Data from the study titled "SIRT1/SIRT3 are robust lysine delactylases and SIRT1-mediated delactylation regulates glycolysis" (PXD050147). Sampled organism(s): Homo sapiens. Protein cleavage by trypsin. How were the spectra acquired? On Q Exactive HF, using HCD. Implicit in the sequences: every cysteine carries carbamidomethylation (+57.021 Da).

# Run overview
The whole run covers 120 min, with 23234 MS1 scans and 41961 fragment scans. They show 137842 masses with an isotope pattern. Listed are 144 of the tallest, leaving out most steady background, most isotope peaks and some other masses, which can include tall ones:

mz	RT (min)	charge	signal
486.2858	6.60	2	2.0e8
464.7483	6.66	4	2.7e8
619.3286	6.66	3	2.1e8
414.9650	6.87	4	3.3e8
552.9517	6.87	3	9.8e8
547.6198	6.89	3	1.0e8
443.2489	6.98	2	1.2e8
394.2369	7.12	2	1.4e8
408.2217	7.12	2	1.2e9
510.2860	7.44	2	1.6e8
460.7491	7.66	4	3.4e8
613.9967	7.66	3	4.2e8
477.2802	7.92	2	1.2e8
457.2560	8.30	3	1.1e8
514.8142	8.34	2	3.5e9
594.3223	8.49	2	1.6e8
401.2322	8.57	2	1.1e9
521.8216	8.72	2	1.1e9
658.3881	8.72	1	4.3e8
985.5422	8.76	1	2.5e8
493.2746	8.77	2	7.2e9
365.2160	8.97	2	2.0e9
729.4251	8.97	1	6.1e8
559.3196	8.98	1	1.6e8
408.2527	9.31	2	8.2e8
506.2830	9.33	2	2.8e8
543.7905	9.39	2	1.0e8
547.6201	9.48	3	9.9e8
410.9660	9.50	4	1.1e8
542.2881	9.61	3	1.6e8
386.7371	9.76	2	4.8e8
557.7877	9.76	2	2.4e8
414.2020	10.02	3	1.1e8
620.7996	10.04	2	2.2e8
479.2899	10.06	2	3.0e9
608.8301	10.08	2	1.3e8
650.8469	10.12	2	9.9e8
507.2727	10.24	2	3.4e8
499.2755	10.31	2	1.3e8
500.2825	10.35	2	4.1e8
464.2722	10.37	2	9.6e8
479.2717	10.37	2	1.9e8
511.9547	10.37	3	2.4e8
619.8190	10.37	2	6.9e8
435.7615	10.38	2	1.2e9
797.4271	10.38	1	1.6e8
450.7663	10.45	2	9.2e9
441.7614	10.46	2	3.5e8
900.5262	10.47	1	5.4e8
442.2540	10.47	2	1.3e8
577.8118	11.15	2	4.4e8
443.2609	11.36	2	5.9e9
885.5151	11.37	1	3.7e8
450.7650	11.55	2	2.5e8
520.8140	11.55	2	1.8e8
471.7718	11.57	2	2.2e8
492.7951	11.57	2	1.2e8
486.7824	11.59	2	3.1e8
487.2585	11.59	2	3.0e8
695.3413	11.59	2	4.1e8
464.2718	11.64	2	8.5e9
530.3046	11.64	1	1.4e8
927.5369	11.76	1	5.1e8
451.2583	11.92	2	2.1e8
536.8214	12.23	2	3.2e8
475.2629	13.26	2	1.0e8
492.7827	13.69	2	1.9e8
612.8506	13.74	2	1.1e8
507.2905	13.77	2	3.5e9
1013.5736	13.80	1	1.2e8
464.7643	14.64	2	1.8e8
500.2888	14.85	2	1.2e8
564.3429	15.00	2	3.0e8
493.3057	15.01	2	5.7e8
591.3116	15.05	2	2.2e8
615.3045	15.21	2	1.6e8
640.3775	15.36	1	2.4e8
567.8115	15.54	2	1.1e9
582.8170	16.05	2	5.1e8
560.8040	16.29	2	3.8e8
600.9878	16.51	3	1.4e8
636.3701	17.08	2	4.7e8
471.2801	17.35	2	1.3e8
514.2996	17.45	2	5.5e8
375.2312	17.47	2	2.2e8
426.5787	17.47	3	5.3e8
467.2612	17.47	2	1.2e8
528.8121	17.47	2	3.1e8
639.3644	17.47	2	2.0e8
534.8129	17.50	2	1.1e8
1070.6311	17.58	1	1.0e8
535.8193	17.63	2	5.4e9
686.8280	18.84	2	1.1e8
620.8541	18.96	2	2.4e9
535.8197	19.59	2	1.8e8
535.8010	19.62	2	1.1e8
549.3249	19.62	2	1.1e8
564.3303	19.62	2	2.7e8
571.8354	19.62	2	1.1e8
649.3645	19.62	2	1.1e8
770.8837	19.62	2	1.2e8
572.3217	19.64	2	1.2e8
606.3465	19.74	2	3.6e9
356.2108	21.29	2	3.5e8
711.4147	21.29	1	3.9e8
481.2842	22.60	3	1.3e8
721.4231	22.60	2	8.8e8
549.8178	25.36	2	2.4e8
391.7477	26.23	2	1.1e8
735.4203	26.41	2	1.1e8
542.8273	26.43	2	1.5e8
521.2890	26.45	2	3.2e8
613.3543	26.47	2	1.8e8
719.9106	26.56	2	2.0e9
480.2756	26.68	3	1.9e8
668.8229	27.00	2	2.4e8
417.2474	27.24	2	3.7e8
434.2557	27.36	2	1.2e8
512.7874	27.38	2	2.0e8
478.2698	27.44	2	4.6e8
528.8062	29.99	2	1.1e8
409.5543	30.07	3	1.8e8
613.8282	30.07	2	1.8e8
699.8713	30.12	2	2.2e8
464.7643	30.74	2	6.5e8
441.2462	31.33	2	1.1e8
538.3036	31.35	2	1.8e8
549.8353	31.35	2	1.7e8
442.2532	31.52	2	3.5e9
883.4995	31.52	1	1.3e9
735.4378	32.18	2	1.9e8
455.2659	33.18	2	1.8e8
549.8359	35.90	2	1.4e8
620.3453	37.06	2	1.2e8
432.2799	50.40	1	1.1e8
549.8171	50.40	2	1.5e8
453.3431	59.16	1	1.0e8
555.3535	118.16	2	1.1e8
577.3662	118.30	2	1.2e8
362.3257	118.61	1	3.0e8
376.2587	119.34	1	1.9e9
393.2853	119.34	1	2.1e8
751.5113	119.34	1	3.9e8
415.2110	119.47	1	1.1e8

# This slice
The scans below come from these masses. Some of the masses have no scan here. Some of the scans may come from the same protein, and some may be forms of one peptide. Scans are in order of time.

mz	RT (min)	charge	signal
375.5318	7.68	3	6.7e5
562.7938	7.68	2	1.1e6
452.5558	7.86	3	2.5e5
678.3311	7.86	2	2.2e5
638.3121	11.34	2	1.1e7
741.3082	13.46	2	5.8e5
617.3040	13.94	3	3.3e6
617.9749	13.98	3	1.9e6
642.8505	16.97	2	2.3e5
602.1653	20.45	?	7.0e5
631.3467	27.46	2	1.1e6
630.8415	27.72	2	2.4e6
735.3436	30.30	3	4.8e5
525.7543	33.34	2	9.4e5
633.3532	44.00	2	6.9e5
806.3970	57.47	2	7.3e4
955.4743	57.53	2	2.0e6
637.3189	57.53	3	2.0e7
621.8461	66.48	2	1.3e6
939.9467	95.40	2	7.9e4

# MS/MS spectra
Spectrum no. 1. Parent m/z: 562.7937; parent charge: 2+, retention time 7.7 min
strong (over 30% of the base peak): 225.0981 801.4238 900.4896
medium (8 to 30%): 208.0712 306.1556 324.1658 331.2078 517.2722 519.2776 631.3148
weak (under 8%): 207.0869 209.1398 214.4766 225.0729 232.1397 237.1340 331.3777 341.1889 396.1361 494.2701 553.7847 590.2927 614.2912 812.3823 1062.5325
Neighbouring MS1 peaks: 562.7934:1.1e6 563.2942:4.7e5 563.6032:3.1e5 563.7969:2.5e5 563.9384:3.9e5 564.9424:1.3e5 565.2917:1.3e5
ID: SHVK(+42.01)NGEVGR (99%)
Source protein: Serine/arginine repetitive matrix protein 1 (SRRM1, Q8IYB3)
Peak annotations:
232.1397,y2+
331.2078,y3+
517.2722,y5+
631.3148,y6+
801.4238,y7+
900.4896,y8+
519.2776,y9++
225.0981,b2+
324.1658,b3+
494.2701,b4+
614.2912,y6-NH3+
207.0869,b2-H2O+
306.1556,b3-H2O+
553.7847,precursor-H2O++
209.1398,HV-CO internal
237.1340,HV internal

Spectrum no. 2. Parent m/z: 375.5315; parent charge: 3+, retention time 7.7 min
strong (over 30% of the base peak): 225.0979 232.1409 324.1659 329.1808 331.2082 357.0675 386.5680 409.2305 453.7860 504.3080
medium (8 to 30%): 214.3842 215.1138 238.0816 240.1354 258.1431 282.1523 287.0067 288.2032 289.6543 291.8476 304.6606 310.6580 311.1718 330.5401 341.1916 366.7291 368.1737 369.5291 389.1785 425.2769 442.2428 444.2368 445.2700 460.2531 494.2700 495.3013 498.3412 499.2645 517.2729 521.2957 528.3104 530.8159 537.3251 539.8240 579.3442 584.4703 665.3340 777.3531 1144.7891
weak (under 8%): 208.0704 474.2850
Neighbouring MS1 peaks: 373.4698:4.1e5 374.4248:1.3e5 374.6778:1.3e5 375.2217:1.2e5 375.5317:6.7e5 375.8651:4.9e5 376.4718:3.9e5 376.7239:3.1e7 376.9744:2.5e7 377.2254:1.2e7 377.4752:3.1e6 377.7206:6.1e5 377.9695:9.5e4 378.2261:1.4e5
The same neutral mass as scan 1, at another charge and at about the same time. The peaks in common include scan 1's b2+, b3+, b4+, y2+, y3+ and y5+.
ID: SHVK(+42.01)NGEVGR (99%)
Source protein: Serine/arginine repetitive matrix protein 1 (SRRM1, Q8IYB3)
Peak annotations:
232.1409,y2+
331.2082,y3+
460.2531,y4+
517.2729,y5+
225.0979,b2+
324.1659,b3+
494.2700,b4+
304.6606,b5++
665.3340,b6+
215.1138,y2-NH3+
442.2428,y4-H2O+
499.2645,y5-H2O+
777.3531,b7-NH3+
389.1785,b7-NH3++
369.5291,precursor-H2O+++

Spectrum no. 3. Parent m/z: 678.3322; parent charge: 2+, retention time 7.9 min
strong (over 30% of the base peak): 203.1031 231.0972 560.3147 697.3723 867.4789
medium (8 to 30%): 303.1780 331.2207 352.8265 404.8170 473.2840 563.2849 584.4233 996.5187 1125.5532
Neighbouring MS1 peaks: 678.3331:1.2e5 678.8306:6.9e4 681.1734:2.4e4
ID: TEEEK(+42.01)HSAVQR (99%)
Source protein: Ataxin-2-like protein (ATXN2L, Q8WWM7)
Peak annotations:
303.1780,y2+
473.2840,y4+
560.3147,y5+
697.3723,y6+
867.4789,y7+
996.5187,y8+
1125.5532,y9+
563.2849,y9++
231.0972,b2+
203.1031,a2+

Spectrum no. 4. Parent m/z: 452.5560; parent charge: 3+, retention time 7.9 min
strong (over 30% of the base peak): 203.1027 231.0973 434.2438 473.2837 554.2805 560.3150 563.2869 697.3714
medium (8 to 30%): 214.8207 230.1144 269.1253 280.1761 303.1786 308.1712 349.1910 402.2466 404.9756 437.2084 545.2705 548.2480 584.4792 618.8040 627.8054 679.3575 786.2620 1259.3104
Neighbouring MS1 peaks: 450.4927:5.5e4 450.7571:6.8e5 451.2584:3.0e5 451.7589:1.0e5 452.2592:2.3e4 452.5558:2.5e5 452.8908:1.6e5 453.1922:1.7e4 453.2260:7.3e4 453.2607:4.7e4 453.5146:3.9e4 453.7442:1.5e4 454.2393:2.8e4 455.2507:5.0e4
Same neutral mass as scan 3, at another charge and at about the same time. The peaks in common include scan 3's b2+, y2+, y4+, y5+, y6+ and y9++.
ID: TEEEK(+42.01)HSAVQR (99%)
Source protein: Ataxin-2-like protein (ATXN2L, Q8WWM7)
Peak annotations:
303.1786,y2+
402.2466,y3+
473.2837,y4+
560.3150,y5+
697.3714,y6+
349.1910,y6++
434.2438,y7++
563.2869,y9++
627.8054,y10++
231.0973,b2+
679.3575,y6-H2O+
554.2805,y9-H2O++
618.8040,y10-H2O++
203.1027,a2+
280.1761,K(+42.01)H-CO internal
308.1712,K(+42.01)H internal

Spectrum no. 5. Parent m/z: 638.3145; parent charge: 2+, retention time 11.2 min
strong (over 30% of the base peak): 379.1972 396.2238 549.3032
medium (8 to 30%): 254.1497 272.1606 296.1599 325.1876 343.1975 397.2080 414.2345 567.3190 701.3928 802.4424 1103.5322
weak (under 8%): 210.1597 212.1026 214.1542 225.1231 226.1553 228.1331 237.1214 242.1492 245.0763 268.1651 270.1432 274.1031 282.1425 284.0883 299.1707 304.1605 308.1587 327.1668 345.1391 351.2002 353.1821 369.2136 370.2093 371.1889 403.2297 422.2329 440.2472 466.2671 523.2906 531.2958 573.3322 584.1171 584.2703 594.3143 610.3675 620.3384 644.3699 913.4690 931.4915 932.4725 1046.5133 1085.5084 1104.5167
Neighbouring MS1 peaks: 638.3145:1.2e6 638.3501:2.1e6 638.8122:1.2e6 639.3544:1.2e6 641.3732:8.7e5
ID: ATGDETGAK(+42.01)VER (90%)
Source protein: Small ribosomal subunit protein eS1 (RPS3A, P61247)
Peak annotations:
304.1605,y2+
403.2297,y3+
573.3322,y4+
644.3699,y5+
701.3928,y6+
351.2002,y6++
802.4424,y7+
931.4915,y8+
1046.5133,y9+
1103.5322,y10+
345.1391,b4+
913.4690,y8-H2O+
1085.5084,y10-H2O+
212.1026,b3-H2O+

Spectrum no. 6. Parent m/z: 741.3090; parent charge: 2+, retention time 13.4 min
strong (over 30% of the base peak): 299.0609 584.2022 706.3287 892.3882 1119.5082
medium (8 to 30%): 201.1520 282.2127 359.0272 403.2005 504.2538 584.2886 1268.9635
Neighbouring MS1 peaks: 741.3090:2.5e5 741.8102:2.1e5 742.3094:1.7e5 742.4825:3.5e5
ID: DSCGK(+42.01)GEMATGNGR (90%)
Source protein: Prefoldin subunit 3 (VBP1, P61758)
Peak annotations:
403.2005,y4+
504.2538,y5+
706.3287,y7+
892.3882,y9+
1119.5082,y11+

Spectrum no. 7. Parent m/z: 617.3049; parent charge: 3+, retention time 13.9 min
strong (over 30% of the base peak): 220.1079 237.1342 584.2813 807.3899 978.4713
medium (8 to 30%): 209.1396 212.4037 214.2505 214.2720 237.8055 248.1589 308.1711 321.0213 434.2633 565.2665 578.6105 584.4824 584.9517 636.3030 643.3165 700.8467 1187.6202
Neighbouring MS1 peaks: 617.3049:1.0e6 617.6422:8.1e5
ID: VHAAADK(+42.01)HNSVEDSVTK (90%)
Source protein: Cyclin-T1 (CCNT1, O60563)
Peak annotations:
248.1589,y2+
434.2633,y4+
978.4713,y9+
643.3165,y11++
700.8467,y12++
807.3899,y15++
584.2813,y16+++
237.1342,b2+
308.1711,b3+
565.2665,b6+
209.1396,a2+

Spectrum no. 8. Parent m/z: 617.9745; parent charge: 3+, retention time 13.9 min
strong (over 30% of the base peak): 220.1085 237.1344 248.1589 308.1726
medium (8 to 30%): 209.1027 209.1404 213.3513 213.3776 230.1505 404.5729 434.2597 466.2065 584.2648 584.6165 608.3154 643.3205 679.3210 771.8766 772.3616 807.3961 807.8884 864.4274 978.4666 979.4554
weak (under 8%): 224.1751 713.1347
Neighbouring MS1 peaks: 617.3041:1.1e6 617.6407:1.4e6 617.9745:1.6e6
ID: VHAAADK(+42.01)HNSVEDSVTK at M+2 (90%)
Source protein: Cyclin-T1 (CCNT1, O60563)
Peak annotations:
248.1589,y2+
434.2597,y4+
864.4274,y8+
978.4666,y9+
643.3205,y11++
771.8766,y14++
807.3961,y15++
237.1344,b2+
308.1726,b3+
230.1505,y2-H2O+
209.1404,a2+
209.1027,HA internal

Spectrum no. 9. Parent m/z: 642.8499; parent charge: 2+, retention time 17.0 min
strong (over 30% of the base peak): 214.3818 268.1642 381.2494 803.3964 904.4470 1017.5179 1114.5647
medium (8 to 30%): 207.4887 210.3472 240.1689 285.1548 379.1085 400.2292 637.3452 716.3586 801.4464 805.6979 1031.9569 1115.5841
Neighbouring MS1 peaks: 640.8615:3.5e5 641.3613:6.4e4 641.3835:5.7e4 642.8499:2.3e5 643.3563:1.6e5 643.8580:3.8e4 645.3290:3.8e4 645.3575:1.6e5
ID: K(+42.01)PLSREDEIR (85%)
Source protein: Zinc finger protein Helios (IKZF2, Q9UKS7)
Peak annotations:
904.4470,y7+
1017.5179,y8+
1114.5647,y9+
268.1642,b2+
381.2494,b3+
240.1689,a2+

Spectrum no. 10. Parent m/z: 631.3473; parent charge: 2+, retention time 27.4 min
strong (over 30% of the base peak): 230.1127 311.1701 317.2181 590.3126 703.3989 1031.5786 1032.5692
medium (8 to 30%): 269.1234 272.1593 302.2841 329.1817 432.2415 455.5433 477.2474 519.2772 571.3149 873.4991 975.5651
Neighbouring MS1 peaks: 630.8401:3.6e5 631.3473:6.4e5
ID: TQGTK(+42.01)IASDGLK at M+1 (99%)
Source protein: Small ribosomal subunit protein eS1 (RPS3A, P61247)
Peak annotations:
317.2181,y3+
432.2415,y4+
519.2772,y5+
590.3126,y6+
703.3989,y7+
873.4991,y8+
1031.5786,y10+
230.1127,b2+
571.3149,y11-H2O++
269.1234,b3-H2O+
272.1593,TK(+42.01) internal
311.1701,GTK(+42.01)-H2O internal
329.1817,GTK(+42.01) internal

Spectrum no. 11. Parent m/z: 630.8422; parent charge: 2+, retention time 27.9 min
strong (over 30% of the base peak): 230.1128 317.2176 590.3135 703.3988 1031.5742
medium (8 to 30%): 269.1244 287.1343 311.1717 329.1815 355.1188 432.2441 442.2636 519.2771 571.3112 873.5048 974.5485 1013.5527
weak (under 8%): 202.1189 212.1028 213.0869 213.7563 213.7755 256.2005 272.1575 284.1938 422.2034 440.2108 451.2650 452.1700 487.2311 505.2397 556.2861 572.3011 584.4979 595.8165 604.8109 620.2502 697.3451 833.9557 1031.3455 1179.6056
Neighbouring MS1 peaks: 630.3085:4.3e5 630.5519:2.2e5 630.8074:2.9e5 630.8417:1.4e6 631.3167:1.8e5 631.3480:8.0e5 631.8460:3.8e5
ID: TQGTK(+42.01)IASDGLK (99%)
Source protein: Small ribosomal subunit protein eS1 (RPS3A, P61247)
Peak annotations:
317.2176,y3+
432.2441,y4+
519.2771,y5+
590.3135,y6+
703.3988,y7+
873.5048,y8+
974.5485,y9+
1031.5742,y10+
230.1128,b2+
287.1343,b3+
572.3011,y6-H2O+
1013.5527,y10-H2O+
571.3112,y11-H2O++
212.1028,b2-H2O+
213.0869,b2-NH3+
269.1244,b3-H2O+
202.1189,a2+
256.2005,K(+42.01)I-CO internal
272.1575,TK(+42.01) internal
284.1938,K(+42.01)I internal
311.1717,GTK(+42.01)-H2O internal
329.1815,GTK(+42.01) internal
442.2636,GTK(+42.01)I internal

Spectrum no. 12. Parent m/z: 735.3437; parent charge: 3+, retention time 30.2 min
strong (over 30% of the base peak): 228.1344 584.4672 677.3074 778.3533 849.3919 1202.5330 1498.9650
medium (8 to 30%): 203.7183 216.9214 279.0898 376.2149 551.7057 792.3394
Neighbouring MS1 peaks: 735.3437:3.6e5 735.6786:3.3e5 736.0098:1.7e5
ID: LMELHGEGSSSGK(+42.01)ATGDETGAK (60%)
Source protein: Small ribosomal subunit protein eS1 (RPS3A, P61247), if the peptide is right
Peak annotations:
376.2149,y4+
677.3074,y7+
778.3533,y8+
849.3919,y9+
228.1344,GK(+42.01) internal

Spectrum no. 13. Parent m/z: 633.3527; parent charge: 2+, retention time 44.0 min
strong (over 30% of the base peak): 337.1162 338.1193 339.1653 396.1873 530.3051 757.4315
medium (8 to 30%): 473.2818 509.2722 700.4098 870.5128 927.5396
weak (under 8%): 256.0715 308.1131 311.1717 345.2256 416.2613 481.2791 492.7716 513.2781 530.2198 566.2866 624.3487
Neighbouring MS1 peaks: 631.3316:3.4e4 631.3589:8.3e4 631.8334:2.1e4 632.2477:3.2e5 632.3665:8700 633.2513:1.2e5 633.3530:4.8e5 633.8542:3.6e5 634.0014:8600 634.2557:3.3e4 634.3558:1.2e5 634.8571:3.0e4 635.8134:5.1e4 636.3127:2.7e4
ID: no peptide assigned

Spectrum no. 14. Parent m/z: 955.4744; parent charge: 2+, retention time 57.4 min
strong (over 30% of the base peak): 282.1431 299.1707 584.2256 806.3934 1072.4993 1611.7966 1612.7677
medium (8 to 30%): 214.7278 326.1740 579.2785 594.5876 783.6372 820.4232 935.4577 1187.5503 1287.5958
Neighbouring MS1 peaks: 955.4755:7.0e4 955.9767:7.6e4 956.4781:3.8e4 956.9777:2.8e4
ID: K(+42.01)QPVEVDHDQLEQFR (85%); (+42.01)-KQPVEVDHDQLEQFR (5%)
Source protein: Carbonic anhydrase 5B, mitochondrial (CA5B, Q9Y2D0)
Peak annotations (best match):
579.2785,y4+
820.4232,y6+
935.4577,y7+
1072.4993,y8+
1187.5503,y9+
1611.7966,y13+
806.3934,y13++
299.1707,b2+
282.1431,b2-NH3+

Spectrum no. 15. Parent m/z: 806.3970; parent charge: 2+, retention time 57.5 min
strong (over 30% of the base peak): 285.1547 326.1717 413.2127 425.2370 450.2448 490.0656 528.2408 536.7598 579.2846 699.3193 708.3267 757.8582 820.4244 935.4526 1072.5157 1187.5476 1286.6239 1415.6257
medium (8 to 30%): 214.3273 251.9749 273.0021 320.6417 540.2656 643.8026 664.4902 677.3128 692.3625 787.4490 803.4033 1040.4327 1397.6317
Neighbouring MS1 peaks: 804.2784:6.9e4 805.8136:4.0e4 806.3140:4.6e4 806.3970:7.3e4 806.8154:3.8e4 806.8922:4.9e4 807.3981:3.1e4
Against scan 14, this peptide measures about 298.15 Da lighter. Recurring here: that scan's y4+, y6+, y7+, y8+ and y9+.
ID: PVEVDHDQLEQFR (90%)
Source protein: Carbonic anhydrase 5B, mitochondrial (CA5B, Q9Y2D0)
Peak annotations:
450.2448,y3+
579.2846,y4+
692.3625,y5+
820.4244,y6+
935.4526,y7+
1072.5157,y8+
536.7598,y8++
1187.5476,y9+
1286.6239,y10+
643.8026,y10++
1415.6257,y11+
708.3267,y11++
757.8582,y12++
326.1717,b3+
425.2370,b4+
540.2656,b5+
677.3128,b6+
803.4033,y6-NH3+
528.2408,y8-NH3++
1397.6317,y11-H2O+
699.3193,y11-H2O++

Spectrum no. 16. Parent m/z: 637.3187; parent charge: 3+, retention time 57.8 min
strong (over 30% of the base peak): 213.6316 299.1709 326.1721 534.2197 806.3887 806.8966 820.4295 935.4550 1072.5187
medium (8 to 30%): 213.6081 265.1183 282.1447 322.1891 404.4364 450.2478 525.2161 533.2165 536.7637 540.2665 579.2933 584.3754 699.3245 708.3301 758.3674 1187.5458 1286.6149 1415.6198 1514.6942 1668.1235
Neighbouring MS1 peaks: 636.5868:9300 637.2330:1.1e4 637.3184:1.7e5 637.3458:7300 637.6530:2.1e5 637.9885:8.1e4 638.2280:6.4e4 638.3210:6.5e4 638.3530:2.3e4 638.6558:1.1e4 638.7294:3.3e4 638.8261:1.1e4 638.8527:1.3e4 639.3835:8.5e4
The same neutral mass as scan 14, at another charge and at about the same time. Recurring here: scan 14's b2+, y6+, y7+, y8+, y9+ and y13++.
ID: K(+42.01)QPVEVDHDQLEQFR (95%)
Source protein: Carbonic anhydrase 5B, mitochondrial (CA5B, Q9Y2D0)
Peak annotations:
322.1891,y2+
450.2478,y3+
579.2933,y4+
820.4295,y6+
935.4550,y7+
1072.5187,y8+
536.7637,y8++
1187.5458,y9+
1286.6149,y10+
708.3301,y11++
806.3887,y13++
299.1709,b2+
699.3245,y11-H2O++
282.1447,b2-NH3+
326.1721,PVE internal
540.2665,PVEVD internal
806.8966,y13++ iso1

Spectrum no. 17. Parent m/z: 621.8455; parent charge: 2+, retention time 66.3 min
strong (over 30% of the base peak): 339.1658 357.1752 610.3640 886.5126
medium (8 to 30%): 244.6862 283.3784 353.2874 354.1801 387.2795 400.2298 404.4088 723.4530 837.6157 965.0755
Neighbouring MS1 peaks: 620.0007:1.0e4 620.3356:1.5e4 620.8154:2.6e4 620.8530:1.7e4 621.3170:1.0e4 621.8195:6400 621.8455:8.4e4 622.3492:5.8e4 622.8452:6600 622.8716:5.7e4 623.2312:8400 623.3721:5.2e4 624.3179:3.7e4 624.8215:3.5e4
ID: EGK(+42.01)YIPLPQR (90%)
Source protein: Ataxin-2-like protein (ATXN2L, Q8WWM7)
Peak annotations:
400.2298,y3+
610.3640,y5+
723.4530,y6+
886.5126,y7+
357.1752,b3+
339.1658,b3-H2O+

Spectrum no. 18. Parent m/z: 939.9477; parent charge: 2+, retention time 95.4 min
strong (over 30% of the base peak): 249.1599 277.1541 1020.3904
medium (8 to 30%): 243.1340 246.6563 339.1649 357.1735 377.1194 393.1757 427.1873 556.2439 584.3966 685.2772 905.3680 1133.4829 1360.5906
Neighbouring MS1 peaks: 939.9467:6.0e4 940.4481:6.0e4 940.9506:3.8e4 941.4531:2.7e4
ID: IYLEGK(+42.01)IDYGEYMDK (99%)
Source protein: Single-stranded DNA-binding protein, mitochondrial (SSBP1, Q04837)
Peak annotations:
393.1757,y3+
556.2439,y4+
685.2772,y5+
905.3680,y7+
1020.3904,y8+
1133.4829,y9+
1360.5906,y11+
277.1541,b2+
249.1599,a2+
243.1340,LE internal
339.1649,EGK(+42.01)-H2O internal
357.1735,EGK(+42.01) internal

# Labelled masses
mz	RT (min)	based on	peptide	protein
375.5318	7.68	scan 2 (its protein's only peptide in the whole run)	SHVK(+42.01)NGEVGR	SRRM1 (rests on one peptide)
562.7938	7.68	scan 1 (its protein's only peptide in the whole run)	SHVK(+42.01)NGEVGR	SRRM1 (rests on one peptide)
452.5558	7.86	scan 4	TEEEK(+42.01)HSAVQR	ATXN2L
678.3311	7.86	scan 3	TEEEK(+42.01)HSAVQR	ATXN2L
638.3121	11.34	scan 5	ATGDETGAK(+42.01)VER	RPS3A
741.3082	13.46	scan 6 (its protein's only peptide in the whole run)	DSCGK(+42.01)GEMATGNGR	VBP1 (rests on one peptide)
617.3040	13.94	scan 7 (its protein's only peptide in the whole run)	VHAAADK(+42.01)HNSVEDSVTK	CCNT1 (rests on one peptide)
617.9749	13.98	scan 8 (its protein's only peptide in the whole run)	VHAAADK(+42.01)HNSVEDSVTK at M+2	CCNT1 (rests on one peptide)
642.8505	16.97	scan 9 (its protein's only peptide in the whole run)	K(+42.01)PLSREDEIR	IKZF2 (rests on one peptide)
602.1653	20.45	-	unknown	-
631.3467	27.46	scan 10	TQGTK(+42.01)IASDGLK at M+1	RPS3A
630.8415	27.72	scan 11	TQGTK(+42.01)IASDGLK	RPS3A
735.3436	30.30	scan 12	LMELHGEGSSSGK(+42.01)ATGDETGAK (uncertain)	RPS3A, if the peptide is right
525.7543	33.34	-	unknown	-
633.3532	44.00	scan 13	unknown	-
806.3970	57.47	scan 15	PVEVDHDQLEQFR	CA5B
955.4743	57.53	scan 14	K(+42.01)QPVEVDHDQLEQFR (site uncertain)	CA5B
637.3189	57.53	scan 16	K(+42.01)QPVEVDHDQLEQFR	CA5B
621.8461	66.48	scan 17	EGK(+42.01)YIPLPQR	ATXN2L
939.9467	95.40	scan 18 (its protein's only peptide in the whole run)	IYLEGK(+42.01)IDYGEYMDK	SSBP1 (rests on one peptide)

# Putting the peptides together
- Scans 3, 4 and 17: 2 peptides of Ataxin-2-like protein (ATXN2L, Q8WWM7). These scans cover residues 322-332 and 346-355 of its 1075 residues.
- Scans 5, 10 and 11: 2 peptides of Small ribosomal subunit protein eS1 (RPS3A, P61247). These scans cover residues 52-63 and 241-252 of its 264 residues. Scan 12 may belong here too.
- Scans 14, 15 and 16: 2 peptides of Carbonic anhydrase 5B, mitochondrial (CA5B, Q9Y2D0). These scans cover residues 249-263 of its 317 residues.